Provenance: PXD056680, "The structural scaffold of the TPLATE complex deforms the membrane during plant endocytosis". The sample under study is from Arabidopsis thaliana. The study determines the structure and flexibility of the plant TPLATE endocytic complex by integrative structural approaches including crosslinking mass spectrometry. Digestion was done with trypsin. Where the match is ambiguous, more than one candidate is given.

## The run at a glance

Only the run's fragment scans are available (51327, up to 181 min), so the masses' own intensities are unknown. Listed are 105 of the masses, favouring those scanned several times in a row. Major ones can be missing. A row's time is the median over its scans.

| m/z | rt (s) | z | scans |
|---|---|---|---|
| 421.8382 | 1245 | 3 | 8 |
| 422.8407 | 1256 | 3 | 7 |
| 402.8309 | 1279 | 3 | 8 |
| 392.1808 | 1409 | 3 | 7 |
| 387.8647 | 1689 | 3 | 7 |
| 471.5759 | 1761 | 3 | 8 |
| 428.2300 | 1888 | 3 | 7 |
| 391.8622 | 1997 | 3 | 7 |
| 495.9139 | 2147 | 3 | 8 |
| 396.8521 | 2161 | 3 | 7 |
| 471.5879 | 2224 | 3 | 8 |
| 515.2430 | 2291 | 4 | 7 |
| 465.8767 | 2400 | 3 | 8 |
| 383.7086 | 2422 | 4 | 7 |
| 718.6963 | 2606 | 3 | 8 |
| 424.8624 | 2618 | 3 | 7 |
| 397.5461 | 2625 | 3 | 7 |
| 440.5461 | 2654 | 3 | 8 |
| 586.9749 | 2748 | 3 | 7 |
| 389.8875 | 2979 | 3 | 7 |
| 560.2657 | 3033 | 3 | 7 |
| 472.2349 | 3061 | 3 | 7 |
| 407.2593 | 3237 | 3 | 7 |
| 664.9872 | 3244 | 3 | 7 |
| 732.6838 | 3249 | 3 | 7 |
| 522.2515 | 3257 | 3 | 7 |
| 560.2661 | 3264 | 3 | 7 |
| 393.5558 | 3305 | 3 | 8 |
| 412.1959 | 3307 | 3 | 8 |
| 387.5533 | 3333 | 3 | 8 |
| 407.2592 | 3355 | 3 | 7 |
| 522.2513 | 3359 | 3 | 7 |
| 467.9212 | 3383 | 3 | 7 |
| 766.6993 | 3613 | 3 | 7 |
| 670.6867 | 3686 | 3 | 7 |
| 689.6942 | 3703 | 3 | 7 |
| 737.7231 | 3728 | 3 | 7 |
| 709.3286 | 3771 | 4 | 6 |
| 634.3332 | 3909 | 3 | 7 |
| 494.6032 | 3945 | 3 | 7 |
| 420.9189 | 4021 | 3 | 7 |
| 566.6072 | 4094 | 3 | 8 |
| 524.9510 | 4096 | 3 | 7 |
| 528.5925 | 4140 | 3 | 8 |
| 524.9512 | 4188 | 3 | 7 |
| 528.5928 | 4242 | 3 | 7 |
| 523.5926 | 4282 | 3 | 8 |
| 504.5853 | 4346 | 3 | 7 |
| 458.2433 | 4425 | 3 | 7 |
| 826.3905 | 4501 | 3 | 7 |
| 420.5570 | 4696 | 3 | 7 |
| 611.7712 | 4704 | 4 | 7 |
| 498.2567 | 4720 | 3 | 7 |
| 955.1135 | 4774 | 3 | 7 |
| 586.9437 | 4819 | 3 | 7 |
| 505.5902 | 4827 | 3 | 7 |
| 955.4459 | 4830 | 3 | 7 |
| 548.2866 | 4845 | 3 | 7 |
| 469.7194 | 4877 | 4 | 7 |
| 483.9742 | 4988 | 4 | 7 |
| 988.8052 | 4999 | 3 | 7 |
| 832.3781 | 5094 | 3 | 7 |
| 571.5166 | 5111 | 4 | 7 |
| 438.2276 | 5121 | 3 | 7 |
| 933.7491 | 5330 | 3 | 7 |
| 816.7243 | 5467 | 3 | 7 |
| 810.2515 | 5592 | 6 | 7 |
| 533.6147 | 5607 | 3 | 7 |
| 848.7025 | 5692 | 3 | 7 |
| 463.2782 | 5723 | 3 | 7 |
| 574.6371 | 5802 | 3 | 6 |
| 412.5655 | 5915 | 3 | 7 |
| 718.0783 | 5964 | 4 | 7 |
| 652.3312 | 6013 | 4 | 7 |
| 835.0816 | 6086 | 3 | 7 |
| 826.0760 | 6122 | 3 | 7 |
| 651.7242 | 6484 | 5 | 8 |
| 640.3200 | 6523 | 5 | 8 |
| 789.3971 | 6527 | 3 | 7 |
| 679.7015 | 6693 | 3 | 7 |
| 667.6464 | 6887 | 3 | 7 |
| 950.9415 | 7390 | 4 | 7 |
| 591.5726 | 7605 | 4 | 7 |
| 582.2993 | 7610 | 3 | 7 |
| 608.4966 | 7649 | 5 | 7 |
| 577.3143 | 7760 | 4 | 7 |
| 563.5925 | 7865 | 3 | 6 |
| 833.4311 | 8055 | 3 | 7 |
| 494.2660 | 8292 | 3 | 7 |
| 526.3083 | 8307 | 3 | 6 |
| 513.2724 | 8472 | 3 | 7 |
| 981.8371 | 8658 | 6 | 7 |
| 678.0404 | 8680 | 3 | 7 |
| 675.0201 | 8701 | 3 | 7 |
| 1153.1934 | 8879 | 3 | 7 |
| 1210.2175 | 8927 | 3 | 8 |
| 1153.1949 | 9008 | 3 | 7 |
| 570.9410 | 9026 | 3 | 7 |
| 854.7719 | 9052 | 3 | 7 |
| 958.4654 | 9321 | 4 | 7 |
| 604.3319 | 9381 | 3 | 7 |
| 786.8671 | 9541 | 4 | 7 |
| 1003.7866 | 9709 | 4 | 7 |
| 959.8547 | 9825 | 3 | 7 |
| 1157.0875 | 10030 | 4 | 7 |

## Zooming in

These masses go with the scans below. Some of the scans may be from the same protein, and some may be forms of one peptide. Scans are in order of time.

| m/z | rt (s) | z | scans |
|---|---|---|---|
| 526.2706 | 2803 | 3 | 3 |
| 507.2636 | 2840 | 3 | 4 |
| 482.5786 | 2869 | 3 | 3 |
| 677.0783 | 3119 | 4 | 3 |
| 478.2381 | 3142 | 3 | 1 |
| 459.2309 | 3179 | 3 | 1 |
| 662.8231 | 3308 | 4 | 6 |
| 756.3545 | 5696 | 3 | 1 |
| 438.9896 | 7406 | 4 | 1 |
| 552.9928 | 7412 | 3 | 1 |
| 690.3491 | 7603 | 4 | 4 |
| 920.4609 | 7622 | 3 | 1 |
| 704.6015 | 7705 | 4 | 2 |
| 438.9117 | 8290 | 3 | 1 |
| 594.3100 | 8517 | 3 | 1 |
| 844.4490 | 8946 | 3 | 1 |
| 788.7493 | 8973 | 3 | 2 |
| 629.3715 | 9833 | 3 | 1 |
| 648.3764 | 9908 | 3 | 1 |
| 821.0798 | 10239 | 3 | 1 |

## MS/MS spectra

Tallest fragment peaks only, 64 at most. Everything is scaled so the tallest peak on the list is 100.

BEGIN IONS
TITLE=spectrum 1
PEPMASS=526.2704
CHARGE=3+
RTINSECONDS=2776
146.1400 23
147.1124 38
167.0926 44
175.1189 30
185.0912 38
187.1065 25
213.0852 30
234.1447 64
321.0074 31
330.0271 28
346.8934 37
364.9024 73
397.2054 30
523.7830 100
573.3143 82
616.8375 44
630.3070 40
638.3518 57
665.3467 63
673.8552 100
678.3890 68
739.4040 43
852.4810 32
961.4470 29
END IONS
Fragment assignments: 147.1124 = y1 +K | 234.1447 = y2 +S | 397.2054 = y3 +Y | 638.3518 = y6 +GLA | 739.4040 = y7 +T | 852.4810 = y8 +I | 523.7830 = y9++ +H(cam) | 573.3143 = y10++ +V | 616.8375 = y11++ +S | 673.8552 = y12++ +N | 665.3467 = y12-NH3++ | 213.0852 = b2-H2O | 187.1065 = SV internal
Putative IDs: {"ETNSVH(cam)ITGLAYSK": "90%"}

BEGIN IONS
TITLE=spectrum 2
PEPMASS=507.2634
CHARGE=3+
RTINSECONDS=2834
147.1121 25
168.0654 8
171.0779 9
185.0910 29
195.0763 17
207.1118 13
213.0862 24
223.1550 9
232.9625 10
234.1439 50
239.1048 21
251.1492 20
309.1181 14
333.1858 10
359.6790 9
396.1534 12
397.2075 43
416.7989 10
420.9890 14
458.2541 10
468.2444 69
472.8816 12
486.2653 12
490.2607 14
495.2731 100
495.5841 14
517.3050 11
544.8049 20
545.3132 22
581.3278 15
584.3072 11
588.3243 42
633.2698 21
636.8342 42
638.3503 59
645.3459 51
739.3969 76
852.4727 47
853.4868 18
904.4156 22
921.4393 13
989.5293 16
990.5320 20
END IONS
Compared with scan 1, the neutral mass is about 57.02 Da lighter. Shared peaks include that scan's y1, y2, y3, y6, y7 and y8. Moved by the same mass, divided by the ion's charge: that scan's y9++ to 495.2731, y10++ to 544.8049, y11++ to 588.3243, y12++ to 645.3459.
Fragment assignments: 147.1121 = y1 +K | 234.1439 = y2 +S | 397.2075 = y3 +Y | 468.2444 = y4 +A | 581.3278 = y5 +L | 638.3503 = y6 +G | 739.3969 = y7 +T | 852.4727 = y8 +I | 989.5293 = y9 +H | 495.2731 = y9++ | 544.8049 = y10++ +V | 588.3243 = y11++ +S | 645.3459 = y12++ +N | 486.2653 = y9-H2O++ | 636.8342 = y12-NH3++ | 213.0862 = b2-H2O | 921.4393 = b9-H2O | 223.1550 = HI-CO internal | 251.1492 = HI internal
Putative IDs: {"ETNSVHITGLAYSK": "99%"}

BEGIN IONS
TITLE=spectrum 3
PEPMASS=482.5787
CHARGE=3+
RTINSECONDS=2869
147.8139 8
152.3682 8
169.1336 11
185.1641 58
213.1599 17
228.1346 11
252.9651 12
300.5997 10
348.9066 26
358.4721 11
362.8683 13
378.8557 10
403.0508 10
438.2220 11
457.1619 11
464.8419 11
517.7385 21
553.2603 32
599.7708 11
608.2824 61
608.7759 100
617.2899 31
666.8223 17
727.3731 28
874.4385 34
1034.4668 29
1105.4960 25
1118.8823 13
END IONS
Fragment assignments: 727.3731 = y6 | 874.4385 = y7 +F | 1034.4668 = y8 +C(cam) | 517.7385 = y8++ | 1105.4960 = y9 +A | 553.2603 = y9++ | 617.2899 = y10++ +Q | 666.8223 = y11++ +V | 213.1599 = b2 +LV | 608.2824 = y10-H2O++ | 608.7759 = y10-NH3++ | 185.1641 = a2 | 228.1346 = VQ internal
Putative IDs: {"LVQAC(cam)FSLHEKN": "99%"}

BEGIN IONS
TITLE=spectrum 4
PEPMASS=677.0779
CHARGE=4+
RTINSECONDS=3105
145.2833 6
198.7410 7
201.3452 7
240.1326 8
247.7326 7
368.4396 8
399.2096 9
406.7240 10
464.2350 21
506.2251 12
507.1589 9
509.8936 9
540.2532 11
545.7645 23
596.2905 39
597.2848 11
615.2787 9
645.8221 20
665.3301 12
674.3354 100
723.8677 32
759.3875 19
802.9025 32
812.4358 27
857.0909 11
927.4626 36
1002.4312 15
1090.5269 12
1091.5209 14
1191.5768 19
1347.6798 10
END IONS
Fragment assignments: no ion series assigned
Putative IDs: unassigned

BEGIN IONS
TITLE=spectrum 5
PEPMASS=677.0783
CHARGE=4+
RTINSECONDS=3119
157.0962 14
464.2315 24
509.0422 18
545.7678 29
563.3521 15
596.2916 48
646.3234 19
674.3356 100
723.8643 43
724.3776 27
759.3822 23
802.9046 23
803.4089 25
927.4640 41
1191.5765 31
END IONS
Fragment assignments: no ion series assigned
Putative IDs: not identified

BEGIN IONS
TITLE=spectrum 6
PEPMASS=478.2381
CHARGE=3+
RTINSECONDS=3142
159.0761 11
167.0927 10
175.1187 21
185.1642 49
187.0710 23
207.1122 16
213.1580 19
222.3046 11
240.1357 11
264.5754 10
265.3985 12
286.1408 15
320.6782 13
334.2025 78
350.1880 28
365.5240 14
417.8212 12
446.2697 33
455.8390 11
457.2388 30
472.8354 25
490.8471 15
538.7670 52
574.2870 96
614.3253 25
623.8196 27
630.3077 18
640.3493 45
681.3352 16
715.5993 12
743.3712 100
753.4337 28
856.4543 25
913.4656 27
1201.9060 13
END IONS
Fragment assignments: 175.1187 = y1 +R | 446.2697 = y4 +ALS | 640.3493 = y5 +H(cam) | 320.6782 = y5++ | 753.4337 = y6 +I | 913.4656 = y7 +C(cam) | 457.2388 = y7++ | 538.7670 = y8++ +Y | 574.2870 = y9++ +A | 623.8196 = y10++ +V | 681.3352 = y11++ +D | 187.0710 = b2 +AD | 286.1408 = b3 +V | 159.0761 = a2
Putative IDs: {"ADVAYC(cam)IH(cam)ALSR": "90%"}

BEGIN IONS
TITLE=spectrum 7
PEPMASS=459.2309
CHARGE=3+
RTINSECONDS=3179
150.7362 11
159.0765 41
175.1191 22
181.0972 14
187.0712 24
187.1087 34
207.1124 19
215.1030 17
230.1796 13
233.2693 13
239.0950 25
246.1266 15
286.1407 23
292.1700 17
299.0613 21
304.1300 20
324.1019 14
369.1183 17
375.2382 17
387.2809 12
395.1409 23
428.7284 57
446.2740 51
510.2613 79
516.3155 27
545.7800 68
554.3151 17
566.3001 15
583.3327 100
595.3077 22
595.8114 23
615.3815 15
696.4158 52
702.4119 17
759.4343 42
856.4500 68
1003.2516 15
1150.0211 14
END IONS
Compared with scan 6, this peptide measures about 57.02 Da lighter. Recurring here: that scan's b2, b3, y1 and y4. Moved by the same mass, divided by the ion's charge: scan 6's y5 to 583.3327, y5++ to 292.1700, y6 to 696.4158, y7 to 856.4500, y7++ to 428.7284.
Fragment assignments: 175.1191 = y1 +R | 375.2382 = y3 +LS | 446.2740 = y4 +A | 583.3327 = y5 +H | 292.1700 = y5++ | 696.4158 = y6 +I | 856.4500 = y7 +C(cam) | 428.7284 = y7++ | 510.2613 = y8++ +Y | 545.7800 = y9++ +A | 595.3077 = y10++ +V | 187.0712 = b2 +AD | 286.1407 = b3 +V | 566.3001 = y5-NH3 | 159.0765 = a2 | 187.1087 = DV-CO internal | 215.1030 = DV internal | 324.1019 = YC(cam) internal | 395.1409 = AYC(cam) internal | 595.8114 = y10++ iso1
Putative IDs: {"ADVAYC(cam)IHALSR": "99%"}

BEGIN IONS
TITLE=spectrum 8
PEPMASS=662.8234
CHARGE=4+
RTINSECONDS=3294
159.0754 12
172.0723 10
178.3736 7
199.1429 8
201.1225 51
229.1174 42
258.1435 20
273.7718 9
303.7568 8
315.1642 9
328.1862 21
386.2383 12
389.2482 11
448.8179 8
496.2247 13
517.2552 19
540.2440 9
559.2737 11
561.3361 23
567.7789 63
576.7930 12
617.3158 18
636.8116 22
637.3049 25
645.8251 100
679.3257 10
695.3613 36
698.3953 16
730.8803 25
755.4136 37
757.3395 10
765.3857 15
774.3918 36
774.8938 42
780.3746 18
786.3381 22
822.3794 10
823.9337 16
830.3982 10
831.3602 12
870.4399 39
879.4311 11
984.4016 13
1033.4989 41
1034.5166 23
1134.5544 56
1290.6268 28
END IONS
Fragment assignments: 328.1862 = b3 +VID | 617.3158 = b6 +STT | 1033.4989 = b9 +REM | 517.2552 = b9++ | 1134.5544 = b10 +T | 567.7789 = b10++ | 1290.6268 = b11 +R | 645.8251 = b11++ | 730.8803 = b13++ +GL | 755.4136 = b7-H2O | 559.2737 = b10-NH3++ | 636.8116 = b11-H2O++ | 637.3049 = b11-NH3++ | 159.0754 = SA internal | 201.1225 = ID-CO internal | 229.1174 = ID internal
Putative IDs: {"VIDSTTREMTRGLTSAC(cam)EQDLHK": "80%"}

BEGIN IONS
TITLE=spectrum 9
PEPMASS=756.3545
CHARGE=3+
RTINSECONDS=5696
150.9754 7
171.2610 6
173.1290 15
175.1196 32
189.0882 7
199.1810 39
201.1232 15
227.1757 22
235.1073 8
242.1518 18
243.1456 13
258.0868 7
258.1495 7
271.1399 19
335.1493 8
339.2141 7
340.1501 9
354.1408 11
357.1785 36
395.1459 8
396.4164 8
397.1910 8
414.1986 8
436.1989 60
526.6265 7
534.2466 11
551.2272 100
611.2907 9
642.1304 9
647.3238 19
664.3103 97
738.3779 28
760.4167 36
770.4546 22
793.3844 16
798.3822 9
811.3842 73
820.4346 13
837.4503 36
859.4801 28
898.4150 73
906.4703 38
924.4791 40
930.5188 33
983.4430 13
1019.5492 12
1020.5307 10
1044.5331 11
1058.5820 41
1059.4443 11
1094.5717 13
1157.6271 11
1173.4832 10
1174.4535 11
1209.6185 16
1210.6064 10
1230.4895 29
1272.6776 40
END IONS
Fragment assignments: 175.1196 = y1 +R | 335.1493 = y2 +C(cam) | 436.1989 = y3 +T | 551.2272 = y4 +D | 664.3103 = y5 +L | 811.3842 = y6 +F | 898.4150 = y7 +S | 1173.4832 = y9 +DC(cam) | 1230.4895 = y10 +G | 227.1757 = b2 +LI | 738.3779 = b7 | 837.4503 = b8 +V | 924.4791 = b9 +S | 1094.5717 = b11 +LG | 1209.6185 = b12 +D | 397.1910 = y6-H2O++ | 906.4703 = b9-H2O | 1019.5492 = b10-H2O | 793.3844 = b15-H2O++ | 199.1810 = a2 | 173.1290 = SL-CO internal | 201.1232 = SL internal | 235.1073 = SF internal | 354.1408 = HTD internal
Putative IDs: {"LIASHTDVSLGDC(cam)SFLDTC(cam)R": "99%"}

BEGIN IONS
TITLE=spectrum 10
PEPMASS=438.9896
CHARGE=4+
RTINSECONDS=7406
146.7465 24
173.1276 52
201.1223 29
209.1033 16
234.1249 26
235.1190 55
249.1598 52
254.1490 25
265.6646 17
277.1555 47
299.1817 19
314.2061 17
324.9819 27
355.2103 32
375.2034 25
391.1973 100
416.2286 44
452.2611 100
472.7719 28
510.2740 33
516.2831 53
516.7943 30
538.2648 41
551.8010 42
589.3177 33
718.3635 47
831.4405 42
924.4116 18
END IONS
Fragment assignments: 355.2103 = y3 +HAK | 452.2611 = y4 +P | 589.3177 = y5 +H | 718.3635 = y6 +E | 831.4405 = y7 +L | 416.2286 = y7++ | 472.7719 = y8++ +L | 516.2831 = y9++ +S | 551.8010 = y10++ +A | 277.1555 = b2 +YL | 391.1973 = b3 +N | 538.2648 = b4 +F | 201.1223 = y2-NH3 | 249.1598 = a2 | 510.2740 = a4 | 209.1033 = HA internal | 235.1190 = HP internal | 314.2061 = SLL internal | 375.2034 = LNF internal
Putative IDs: {"YLNFLASLLEHPHAK": "99%"}

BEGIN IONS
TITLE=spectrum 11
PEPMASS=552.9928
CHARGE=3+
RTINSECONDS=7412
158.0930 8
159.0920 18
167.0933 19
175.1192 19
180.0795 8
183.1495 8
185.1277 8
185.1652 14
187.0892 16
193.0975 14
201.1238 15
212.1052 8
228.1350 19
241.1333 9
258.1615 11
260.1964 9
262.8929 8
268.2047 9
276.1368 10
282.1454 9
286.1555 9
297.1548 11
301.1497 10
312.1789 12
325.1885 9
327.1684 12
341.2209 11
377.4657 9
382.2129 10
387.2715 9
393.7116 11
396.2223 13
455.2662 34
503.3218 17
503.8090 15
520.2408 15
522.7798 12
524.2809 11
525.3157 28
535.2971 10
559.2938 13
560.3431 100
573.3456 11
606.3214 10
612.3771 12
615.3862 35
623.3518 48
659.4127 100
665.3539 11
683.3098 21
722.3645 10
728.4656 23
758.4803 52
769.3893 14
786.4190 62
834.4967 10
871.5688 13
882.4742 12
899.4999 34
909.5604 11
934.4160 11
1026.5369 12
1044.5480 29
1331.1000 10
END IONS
Fragment assignments: 260.1964 = y2 +IK | 503.3218 = y5 +TAA | 560.3431 = y6 +G | 659.4127 = y7 +V | 758.4803 = y8 +V | 871.5688 = y9 +L | 228.1350 = b2 +VQ | 341.2209 = b3 +L | 455.2662 = b4 +N | 623.3518 = b6 +PA | 786.4190 = b7 +Y | 899.4999 = b8 +L | 535.2971 = b5-NH3 | 606.3214 = b6-NH3 | 769.3893 = b7-NH3 | 882.4742 = b8-NH3 | 185.1277 = AI internal | 212.1052 = NP internal | 301.1497 = GTAA internal | 325.1885 = LNP internal
Putative IDs: {"VQLNPAYLVVGTAAIK": "99%"}

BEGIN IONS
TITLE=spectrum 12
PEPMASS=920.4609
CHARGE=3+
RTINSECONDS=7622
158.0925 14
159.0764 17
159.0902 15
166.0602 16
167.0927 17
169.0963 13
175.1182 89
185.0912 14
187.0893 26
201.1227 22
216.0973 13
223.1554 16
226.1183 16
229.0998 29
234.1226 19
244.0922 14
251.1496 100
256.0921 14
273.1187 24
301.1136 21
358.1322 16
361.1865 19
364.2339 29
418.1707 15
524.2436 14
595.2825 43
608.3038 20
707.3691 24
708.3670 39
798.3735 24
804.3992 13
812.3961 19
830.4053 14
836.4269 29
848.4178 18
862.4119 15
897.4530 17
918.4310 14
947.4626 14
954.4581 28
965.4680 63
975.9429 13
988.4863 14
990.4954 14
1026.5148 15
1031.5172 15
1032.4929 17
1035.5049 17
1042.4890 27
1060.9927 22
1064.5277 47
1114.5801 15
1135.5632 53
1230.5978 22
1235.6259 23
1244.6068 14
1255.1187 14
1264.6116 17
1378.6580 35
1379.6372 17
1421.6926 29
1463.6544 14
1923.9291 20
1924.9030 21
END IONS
Fragment assignments: 175.1182 = y1 +R | 361.1865 = y3 +AD | 524.2436 = y4 +Y | 595.2825 = y5 +A | 708.3670 = y6 +I | 836.4269 = y7 +Q | 965.4680 = y8 +E | 1064.5277 = y9 +V | 1135.5632 = y10 +A | 1264.6116 = y11 +E | 1378.6580 = y12 +N | 1923.9291 = y17 | 1026.5148 = y18++ +K | 251.1496 = b2 +LH | 364.2339 = b3 +L | 608.3038 = b5 +DE | 707.3691 = b6 +V | 812.3961 = b14++ | 897.4530 = b16++ +AV | 158.0925 = y1-NH3 | 273.1187 = y2-NH3 | 947.4626 = y8-H2O | 223.1554 = a2 | 216.0973 = NE-CO internal | 244.0922 = NE internal
Putative IDs: {"LHLDEVKPEGYVNEAVEQIAYADR at M+1": "90%"}

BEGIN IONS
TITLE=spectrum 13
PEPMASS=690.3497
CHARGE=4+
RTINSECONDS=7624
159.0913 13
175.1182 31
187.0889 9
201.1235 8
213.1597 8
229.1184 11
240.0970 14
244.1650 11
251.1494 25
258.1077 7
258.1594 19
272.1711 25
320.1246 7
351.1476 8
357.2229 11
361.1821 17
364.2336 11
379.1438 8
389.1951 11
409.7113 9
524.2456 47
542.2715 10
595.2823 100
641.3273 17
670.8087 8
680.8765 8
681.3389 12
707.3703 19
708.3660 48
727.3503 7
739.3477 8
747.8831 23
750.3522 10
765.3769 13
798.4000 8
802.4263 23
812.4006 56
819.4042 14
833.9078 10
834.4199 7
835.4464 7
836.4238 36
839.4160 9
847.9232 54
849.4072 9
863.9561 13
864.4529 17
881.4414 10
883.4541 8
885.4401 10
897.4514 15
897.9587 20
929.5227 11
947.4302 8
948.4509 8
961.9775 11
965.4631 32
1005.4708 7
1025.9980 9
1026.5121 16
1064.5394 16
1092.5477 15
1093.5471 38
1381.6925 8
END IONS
Fragment assignments: 175.1182 = y1 +R | 361.1821 = y3 +AD | 524.2456 = y4 +Y | 595.2823 = y5 +A | 708.3660 = y6 +I | 836.4238 = y7 +Q | 965.4631 = y8 +E | 1064.5394 = y9 +V | 849.4072 = y15++ | 1026.5121 = y18++ +KPE | 251.1494 = b2 +LH | 364.2336 = b3 +L | 707.3703 = b6 +DEV | 641.3273 = b11++ | 747.8831 = b13++ +VN | 812.4006 = b14++ +E | 847.9232 = b15++ +A | 897.4514 = b16++ +V | 961.9775 = b17++ +E | 1025.9980 = b18++ +Q | 819.4042 = y7-NH3 | 409.7113 = y7-H2O++ | 839.4160 = b15-NH3++ | 201.1235 = LD-CO internal | 229.1184 = LD internal | 240.0970 = EQ-H2O internal | 258.1077 = EQ internal | 897.9587 = b16++ iso1
Putative IDs: {"LHLDEVKPEGYVNEAVEQIAYADR": "99%"}

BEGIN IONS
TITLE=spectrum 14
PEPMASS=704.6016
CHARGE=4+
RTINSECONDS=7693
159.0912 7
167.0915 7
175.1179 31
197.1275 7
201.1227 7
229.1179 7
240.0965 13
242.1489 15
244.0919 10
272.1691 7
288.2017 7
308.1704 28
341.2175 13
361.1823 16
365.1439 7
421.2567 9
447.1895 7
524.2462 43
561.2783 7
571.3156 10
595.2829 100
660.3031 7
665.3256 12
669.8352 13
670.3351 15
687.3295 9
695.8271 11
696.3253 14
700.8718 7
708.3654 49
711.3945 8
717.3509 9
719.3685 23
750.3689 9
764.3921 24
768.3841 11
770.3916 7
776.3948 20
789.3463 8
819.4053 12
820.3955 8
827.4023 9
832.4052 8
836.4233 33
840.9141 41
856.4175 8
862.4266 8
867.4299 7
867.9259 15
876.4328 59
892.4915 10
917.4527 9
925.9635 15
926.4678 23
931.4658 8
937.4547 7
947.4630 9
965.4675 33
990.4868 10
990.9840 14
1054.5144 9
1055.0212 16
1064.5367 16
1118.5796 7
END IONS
Against scan 13, this peptide measures about 57.01 Da heavier. Shared peaks include that scan's y1, y3, y4, y5, y6, y7, y8 and y9. Shifted by that mass, divided by the ion's charge: scan 13's b6 to 764.3921, b11++ to 669.8352, b13++ to 776.3948, b14++ to 840.9141, b15++ to 876.4328.
Fragment assignments: 175.1179 = y1 +R | 361.1823 = y3 +AD | 524.2462 = y4 +Y | 595.2829 = y5 +A | 708.3654 = y6 +I | 836.4233 = y7 +Q | 965.4675 = y8 +E | 1064.5367 = y9 +V | 308.1704 = b2 +LH(cam) | 421.2567 = b3 +L | 665.3256 = b5 +DE | 764.3921 = b6 +V | 892.4915 = b7 +K | 1118.5796 = b9 +PE | 669.8352 = b11++ +GY | 719.3685 = b12++ +V | 776.3948 = b13++ +N | 840.9141 = b14++ +E | 876.4328 = b15++ +A | 925.9635 = b16++ +V | 990.4868 = b17++ +E | 1054.5144 = b18++ +Q | 819.4053 = y7-NH3 | 947.4630 = y8-H2O | 832.4052 = b14-NH3++ | 867.4299 = b15-H2O++ | 867.9259 = b15-NH3++ | 917.4527 = b16-NH3++ | 201.1227 = LD-CO internal | 229.1179 = LD internal | 242.1489 = QI internal | 244.0919 = NE internal | 447.1895 = PEGY internal | 670.3351 = b11++ iso1 | 926.4678 = b16++ iso1 | 990.9840 = b17++ iso1 | 1055.0212 = b18++ iso1
Putative IDs: {"LH(cam)LDEVKPEGYVNEAVEQIAYADR": "50%", "(cam)-LHLDEVKPEGYVNEAVEQIAYADR": "20%"}
Too few site-determining ions to place the modification firmly.

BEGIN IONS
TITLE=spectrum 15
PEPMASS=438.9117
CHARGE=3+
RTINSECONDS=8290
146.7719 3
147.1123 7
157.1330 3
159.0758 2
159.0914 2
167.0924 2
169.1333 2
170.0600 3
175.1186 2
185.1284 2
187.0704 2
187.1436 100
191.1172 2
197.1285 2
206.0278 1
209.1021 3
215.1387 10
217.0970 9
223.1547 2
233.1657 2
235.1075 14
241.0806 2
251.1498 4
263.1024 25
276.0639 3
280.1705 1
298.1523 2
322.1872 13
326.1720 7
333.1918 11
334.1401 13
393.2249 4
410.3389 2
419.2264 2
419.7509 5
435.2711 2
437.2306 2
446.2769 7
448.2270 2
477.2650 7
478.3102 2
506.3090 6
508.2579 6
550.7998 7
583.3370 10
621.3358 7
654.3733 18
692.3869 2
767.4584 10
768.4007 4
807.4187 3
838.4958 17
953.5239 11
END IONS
Fragment assignments: 147.1123 = y1 +K | 333.1918 = y2 +W | 446.2769 = y3 +L | 583.3370 = y4 +H | 654.3733 = y5 +A | 767.4584 = y6 +L | 838.4958 = y7 +A | 419.7509 = y7++ | 953.5239 = y8 +D | 477.2650 = y8++ | 550.7998 = y9++ +F | 215.1387 = b2 +TI | 197.1285 = b2-H2O | 187.1436 = a2 | 157.1330 = AL-CO internal | 159.0758 = DA-CO internal | 185.1284 = AL internal | 187.0704 = DA internal | 209.1021 = AH internal | 223.1547 = HL-CO internal | 235.1075 = FD-CO internal | 251.1498 = HL internal | 263.1024 = FD internal | 322.1872 = LAH internal | 334.1401 = FDA internal | 393.2249 = ALAH internal | 435.2711 = LAHL internal | 437.2306 = HLW internal | 159.0914 = imm. W
Putative IDs: {"TIFDALAHLWK": "99%"}

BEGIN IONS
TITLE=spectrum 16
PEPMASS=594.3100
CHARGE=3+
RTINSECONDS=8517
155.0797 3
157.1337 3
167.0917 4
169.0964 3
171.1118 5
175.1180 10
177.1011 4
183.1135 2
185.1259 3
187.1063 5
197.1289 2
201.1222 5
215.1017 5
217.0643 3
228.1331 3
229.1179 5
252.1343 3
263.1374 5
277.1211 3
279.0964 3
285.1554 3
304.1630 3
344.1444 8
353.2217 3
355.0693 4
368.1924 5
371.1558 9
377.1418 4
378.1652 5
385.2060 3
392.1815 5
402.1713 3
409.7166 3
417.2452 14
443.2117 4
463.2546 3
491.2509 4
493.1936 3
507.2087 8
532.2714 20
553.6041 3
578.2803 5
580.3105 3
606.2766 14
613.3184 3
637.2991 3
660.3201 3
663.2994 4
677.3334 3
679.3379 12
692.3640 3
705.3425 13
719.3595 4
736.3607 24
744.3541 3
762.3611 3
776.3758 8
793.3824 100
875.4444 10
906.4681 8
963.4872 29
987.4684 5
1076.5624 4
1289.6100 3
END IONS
Fragment assignments: 175.1180 = y1 +R | 304.1630 = y2 +E | 417.2452 = y3 +L | 532.2714 = y4 +D | 679.3379 = y5 +F | 736.3607 = y6 +G | 793.3824 = y7 +G | 906.4681 = y8 +I | 963.4872 = y9 +G | 1076.5624 = y10 +L | 215.1017 = b2 +VD | 443.2117 = b4 +LD | 606.2766 = b5 +Y | 705.3425 = b6 +V | 875.4444 = b8 +LG | 187.1063 = a2 | 578.2803 = a5 | 171.1118 = LG internal | 201.1222 = DL-CO internal | 228.1331 = GIG internal | 229.1179 = DL internal | 263.1374 = YV internal | 279.0964 = DY internal | 285.1554 = GIGG internal | 344.1444 = DLD internal | 377.1418 = GGFD internal | 378.1652 = DYV internal | 392.1815 = LDY internal | 491.2509 = LDYV internal | 507.2087 = DLDY internal
Putative IDs: {"VDLDYVLGIGGFDLER": "99%"}

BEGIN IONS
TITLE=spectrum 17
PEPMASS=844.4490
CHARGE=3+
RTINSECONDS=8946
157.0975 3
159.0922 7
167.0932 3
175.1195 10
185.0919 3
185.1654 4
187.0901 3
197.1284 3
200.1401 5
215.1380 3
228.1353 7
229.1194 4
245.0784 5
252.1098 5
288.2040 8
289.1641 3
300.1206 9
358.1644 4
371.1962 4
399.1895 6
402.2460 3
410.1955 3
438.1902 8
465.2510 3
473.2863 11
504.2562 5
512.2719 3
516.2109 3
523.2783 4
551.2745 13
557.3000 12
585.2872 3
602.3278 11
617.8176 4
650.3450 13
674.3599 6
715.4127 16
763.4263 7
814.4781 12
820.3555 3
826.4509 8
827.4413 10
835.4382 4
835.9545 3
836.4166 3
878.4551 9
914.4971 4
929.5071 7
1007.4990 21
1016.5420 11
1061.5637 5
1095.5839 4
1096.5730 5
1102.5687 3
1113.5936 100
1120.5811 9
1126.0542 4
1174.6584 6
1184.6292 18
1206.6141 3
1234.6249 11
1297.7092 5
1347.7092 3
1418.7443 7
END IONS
Fragment assignments: 175.1195 = y1 +R | 289.1641 = y2 +N | 402.2460 = y3 +L | 473.2863 = y4 +A | 602.3278 = y5 +E | 715.4127 = y6 +L | 814.4781 = y7 +V | 929.5071 = y8 +D | 1016.5420 = y9 +S | 1113.5936 = y10 +P | 557.3000 = y10++ | 1184.6292 = y11 +A | 1297.7092 = y12 +L | 827.4413 = y15++ +ELN | 252.1098 = b3 +GGH | 438.1902 = b4 +W | 551.2745 = b5 +I | 650.3450 = b6 +V | 763.4263 = b7 +L | 878.4551 = b8 +D | 1007.4990 = b9 +E | 504.2562 = b9++ | 1120.5811 = b10 +L | 1234.6249 = b11 +N | 617.8176 = b11++ | 1347.7092 = b12 +L | 674.3599 = b12++ | 1418.7443 = b13 +A | 1095.5839 = y10-H2O | 1096.5730 = y10-NH3 | 1102.5687 = b10-H2O | 410.1955 = a4 | 523.2783 = a5 | 157.0975 = PS-CO internal | 185.0919 = PS internal | 200.1401 = LN-CO internal | 228.1353 = LN internal | 229.1194 = LD internal | 245.0784 = DE internal | 300.1206 = PSD internal | 358.1644 = LDE internal | 399.1895 = PSDV internal | 512.2719 = PSDVL internal | 159.0922 = imm. W
Putative IDs: {"GGHWIVLDELNLAPSDVLEALNR": "99%"}

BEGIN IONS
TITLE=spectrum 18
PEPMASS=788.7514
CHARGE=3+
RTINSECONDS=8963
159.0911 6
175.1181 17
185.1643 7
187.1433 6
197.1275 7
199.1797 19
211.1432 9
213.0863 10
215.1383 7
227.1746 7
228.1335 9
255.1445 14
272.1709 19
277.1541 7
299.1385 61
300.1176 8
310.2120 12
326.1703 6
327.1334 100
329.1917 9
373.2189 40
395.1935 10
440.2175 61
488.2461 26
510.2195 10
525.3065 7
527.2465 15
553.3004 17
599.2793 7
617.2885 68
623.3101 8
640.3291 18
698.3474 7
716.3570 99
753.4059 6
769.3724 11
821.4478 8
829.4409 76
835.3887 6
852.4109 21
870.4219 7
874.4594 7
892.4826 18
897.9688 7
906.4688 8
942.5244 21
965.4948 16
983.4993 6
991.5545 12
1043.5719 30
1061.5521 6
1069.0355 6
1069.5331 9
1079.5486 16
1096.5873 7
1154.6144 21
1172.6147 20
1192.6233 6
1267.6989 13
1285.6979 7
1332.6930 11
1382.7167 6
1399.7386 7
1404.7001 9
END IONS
Fragment assignments: 175.1181 = y1 +R | 272.1709 = y2 +P | 373.2189 = y3 +T | 488.2461 = y4 +D | 617.2885 = y5 +E | 716.3570 = y6 +V | 829.4409 = y7 +L | 942.5244 = y8 +L | 1043.5719 = y9 +T | 1172.6147 = y10 +E | 1285.6979 = y11 +L | 1399.7386 = y12 +N | 906.4688 = y16++ | 327.1334 = b2 +YY | 440.2175 = b3 +I | 553.3004 = b4 +L | 852.4109 = b7 +PDS | 965.4948 = b8 +L | 1079.5486 = b9 +N | 1192.6233 = b10 +L | 255.1445 = y2-NH3 | 599.2793 = y5-H2O | 698.3474 = y6-H2O | 1154.6144 = y10-H2O | 1267.6989 = y11-H2O | 1382.7167 = y12-NH3 | 1404.7001 = b12-H2O | 299.1385 = a2 | 525.3065 = a4 | 187.1433 = TL-CO internal | 197.1275 = TL-H2O internal | 199.1797 = IL-CO internal | 211.1432 = LP internal | 213.0863 = PD internal | 215.1383 = TL internal | 227.1746 = IL internal | 228.1335 = LN internal | 277.1541 = YI internal | 300.1176 = PDS internal | 326.1703 = LPD internal | 527.2465 = PDSLN internal | 640.3291 = PDSLNL internal
Putative IDs: {"YYILPDSLNLETLLVEDTPR": "99%"}

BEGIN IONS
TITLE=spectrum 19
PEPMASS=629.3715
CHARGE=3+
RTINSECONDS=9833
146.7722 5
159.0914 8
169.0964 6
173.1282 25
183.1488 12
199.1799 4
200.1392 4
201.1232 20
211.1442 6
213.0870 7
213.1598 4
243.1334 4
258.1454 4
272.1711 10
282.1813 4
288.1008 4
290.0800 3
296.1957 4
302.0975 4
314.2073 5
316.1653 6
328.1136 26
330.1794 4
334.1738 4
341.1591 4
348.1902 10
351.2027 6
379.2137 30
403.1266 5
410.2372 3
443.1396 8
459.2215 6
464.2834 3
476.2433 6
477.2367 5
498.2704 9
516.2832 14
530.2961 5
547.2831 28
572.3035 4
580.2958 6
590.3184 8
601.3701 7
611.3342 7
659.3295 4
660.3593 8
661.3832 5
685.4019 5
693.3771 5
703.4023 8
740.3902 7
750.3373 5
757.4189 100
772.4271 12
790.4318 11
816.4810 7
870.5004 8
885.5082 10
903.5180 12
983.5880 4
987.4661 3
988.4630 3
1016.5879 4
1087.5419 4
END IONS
Fragment assignments: 348.1902 = y3 +NSK | 476.2433 = y4 +Q | 547.2831 = y5 +A | 660.3593 = y6 +I | 757.4189 = y7 +P | 379.2137 = y7++ | 870.5004 = y8 +I | 983.5880 = y9 +L | 201.1232 = b2 +SL | 314.2073 = b3 +L | 790.4318 = b7 | 903.5180 = b8 +I | 330.1794 = y3-H2O | 459.2215 = y4-NH3 | 740.3902 = y7-NH3 | 296.1957 = b3-H2O | 530.2961 = b5-H2O | 772.4271 = b7-H2O | 885.5082 = b8-H2O | 173.1282 = a2 | 183.1488 = IP-CO internal | 211.1442 = IP internal | 243.1334 = IE internal | 282.1813 = PIA internal | 410.2372 = PIAQ internal | 477.2367 = SFIE internal
Putative IDs: {"SLLSFIEILIPIAQNSK": "99%"}

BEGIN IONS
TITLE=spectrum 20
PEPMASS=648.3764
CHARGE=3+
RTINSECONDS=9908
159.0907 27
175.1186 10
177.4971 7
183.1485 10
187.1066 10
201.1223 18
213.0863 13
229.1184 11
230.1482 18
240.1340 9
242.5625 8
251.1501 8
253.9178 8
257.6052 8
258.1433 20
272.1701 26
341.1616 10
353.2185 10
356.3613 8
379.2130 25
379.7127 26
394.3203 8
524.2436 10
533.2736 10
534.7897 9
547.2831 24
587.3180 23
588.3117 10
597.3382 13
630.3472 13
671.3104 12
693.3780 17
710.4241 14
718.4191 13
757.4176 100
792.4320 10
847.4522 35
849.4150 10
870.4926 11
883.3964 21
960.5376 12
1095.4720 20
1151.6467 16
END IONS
Fragment assignments: 547.2831 = y5 | 757.4176 = y7 +PI | 379.2130 = y7++ | 870.4926 = y8 +I | 258.1433 = b2 +(cam)-SL | 718.4191 = b6 | 847.4522 = b7 +E | 960.5376 = b8 +I | 240.1340 = b2-H2O | 353.2185 = b3-H2O | 587.3180 = b5-H2O | 230.1482 = a2 | 201.1223 = LS internal
Putative IDs: {"(cam)-SLLSFIEILIPIAQNSK": "40%"}

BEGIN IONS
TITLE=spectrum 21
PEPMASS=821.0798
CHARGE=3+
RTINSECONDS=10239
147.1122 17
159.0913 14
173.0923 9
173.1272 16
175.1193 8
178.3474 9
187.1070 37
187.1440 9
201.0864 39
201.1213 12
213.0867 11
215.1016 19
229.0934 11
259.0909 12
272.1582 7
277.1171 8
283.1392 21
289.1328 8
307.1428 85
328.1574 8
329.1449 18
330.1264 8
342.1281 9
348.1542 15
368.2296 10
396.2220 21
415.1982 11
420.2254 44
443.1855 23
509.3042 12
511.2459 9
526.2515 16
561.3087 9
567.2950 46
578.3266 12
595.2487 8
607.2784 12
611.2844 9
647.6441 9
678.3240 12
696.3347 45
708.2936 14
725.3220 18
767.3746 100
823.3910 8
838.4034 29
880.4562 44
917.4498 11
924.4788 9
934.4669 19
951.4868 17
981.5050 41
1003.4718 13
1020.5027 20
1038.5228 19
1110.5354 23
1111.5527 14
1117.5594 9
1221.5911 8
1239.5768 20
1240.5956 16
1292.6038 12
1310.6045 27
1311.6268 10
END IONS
Fragment assignments: 147.1122 = y1 +K | 307.1428 = y2 +C(cam) | 420.2254 = y3 +L | 567.2950 = y4 +F | 696.3347 = y5 +E | 767.3746 = y6 +A | 880.4562 = y7 +L | 981.5050 = y8 +T | 1110.5354 = y9 +E | 1239.5768 = y10 +E | 215.1016 = b2 +DV | 329.1449 = b3 +N | 443.1855 = b4 +N | 611.2844 = b6 +PA | 725.3220 = b7 +N | 838.4034 = b8 +L | 951.4868 = b9 +L | 1038.5228 = b10 +S | 289.1328 = y2-H2O | 678.3240 = y5-H2O | 1221.5911 = y10-H2O | 1292.6038 = y11-H2O | 708.2936 = b7-NH3 | 934.4669 = b9-NH3 | 1020.5027 = b10-H2O | 187.1070 = a2 | 173.0923 = AE-CO internal | 173.1272 = LS-CO internal | 201.0864 = AE internal | 201.1213 = LS internal | 229.0934 = NN internal | 259.0909 = EE internal | 272.1582 = SIA internal | 277.1171 = EF internal | 283.1392 = NPA internal | 330.1264 = AEE internal | 348.1542 = AEF internal | 396.2220 = PANL internal | 509.3042 = PANLL internal
Putative IDs: {"DVNNPANLLSIAEETLAEFLC(cam)K": "99%"}

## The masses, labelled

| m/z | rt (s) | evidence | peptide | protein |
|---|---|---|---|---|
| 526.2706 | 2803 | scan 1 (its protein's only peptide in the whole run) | ETNSVH(cam)ITGLAYSK | Transducin/WD40 repeat-like superfamily protein (F4J6P6) (rests on one peptide) |
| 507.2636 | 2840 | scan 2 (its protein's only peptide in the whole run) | ETNSVHITGLAYSK | Transducin/WD40 repeat-like superfamily protein (F4J6P6) (rests on one peptide) |
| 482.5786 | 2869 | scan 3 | LVQAC(cam)FSLHEKN | Uncharacterized protein (A0A178UUC0) |
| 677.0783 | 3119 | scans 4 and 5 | unknown | - |
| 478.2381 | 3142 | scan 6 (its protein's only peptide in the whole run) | ADVAYC(cam)IH(cam)ALSR | At2g01600 (or a close relative) (rests on one peptide) |
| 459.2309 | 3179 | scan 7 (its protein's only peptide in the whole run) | ADVAYC(cam)IHALSR | At2g01600 (or a close relative) (rests on one peptide) |
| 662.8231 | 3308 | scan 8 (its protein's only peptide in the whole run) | VIDSTTREMTRGLTSAC(cam)EQDLHK (uncertain) | hypothetical protein (A0A7G2DV54), if the peptide is right (rests on one peptide) |
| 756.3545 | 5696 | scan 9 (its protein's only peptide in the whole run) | LIASHTDVSLGDC(cam)SFLDTC(cam)R | MTA (rests on one peptide) |
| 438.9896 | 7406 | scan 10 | YLNFLASLLEHPHAK | VIR |
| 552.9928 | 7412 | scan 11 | VQLNPAYLVVGTAAIK | MDN1 |
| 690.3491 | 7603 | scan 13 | LHLDEVKPEGYVNEAVEQIAYADR | At1g15730/F7H2_7 (Q9LMR1) |
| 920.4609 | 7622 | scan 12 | LHLDEVKPEGYVNEAVEQIAYADR at M+1 | At1g15730/F7H2_7 (Q9LMR1) |
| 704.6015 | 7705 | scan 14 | LH(cam)LDEVKPEGYVNEAVEQIAYADR (uncertain) | At1g15730/F7H2_7 (Q9LMR1), if the peptide is right |
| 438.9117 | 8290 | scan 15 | TIFDALAHLWK | Uncharacterized protein (A0A178UUC0) |
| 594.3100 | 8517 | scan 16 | VDLDYVLGIGGFDLER | At1g15730/F7H2_7 (Q9LMR1) |
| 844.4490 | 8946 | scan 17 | GGHWIVLDELNLAPSDVLEALNR | MDN1 |
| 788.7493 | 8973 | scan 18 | YYILPDSLNLETLLVEDTPR | SMD1A (or a close relative) |
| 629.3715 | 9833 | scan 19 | SLLSFIEILIPIAQNSK | MDN1 |
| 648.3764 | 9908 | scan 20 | (cam)-SLLSFIEILIPIAQNSK (only a guess) | MDN1, if the peptide is right |
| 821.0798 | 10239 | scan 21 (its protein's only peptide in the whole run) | DVNNPANLLSIAEETLAEFLC(cam)K | ATHB-9 (rests on one peptide) |

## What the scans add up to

- Scans 3 and 15: 2 peptides of Uncharacterized protein (AXX17_At4g41230, A0A178UUC0). These scans cover residues 1646-1656 and 2811-2822 of its 3835 residues.
- Scans 11, 17 and 19: 3 peptides of Midasin (MDN1, A0A1P8AUY4). These scans cover residues 1139-1161, 2040-2055 and 4287-4303 of its 5400 residues. Scan 20 may belong here too.
- Scans 12, 13 and 16: 2 peptides of At1g15730/F7H2_7 (At1g15730, Q9LMR1). These scans cover residues 225-248 and 286-301 of its 448 residues. Scan 14 may belong here too.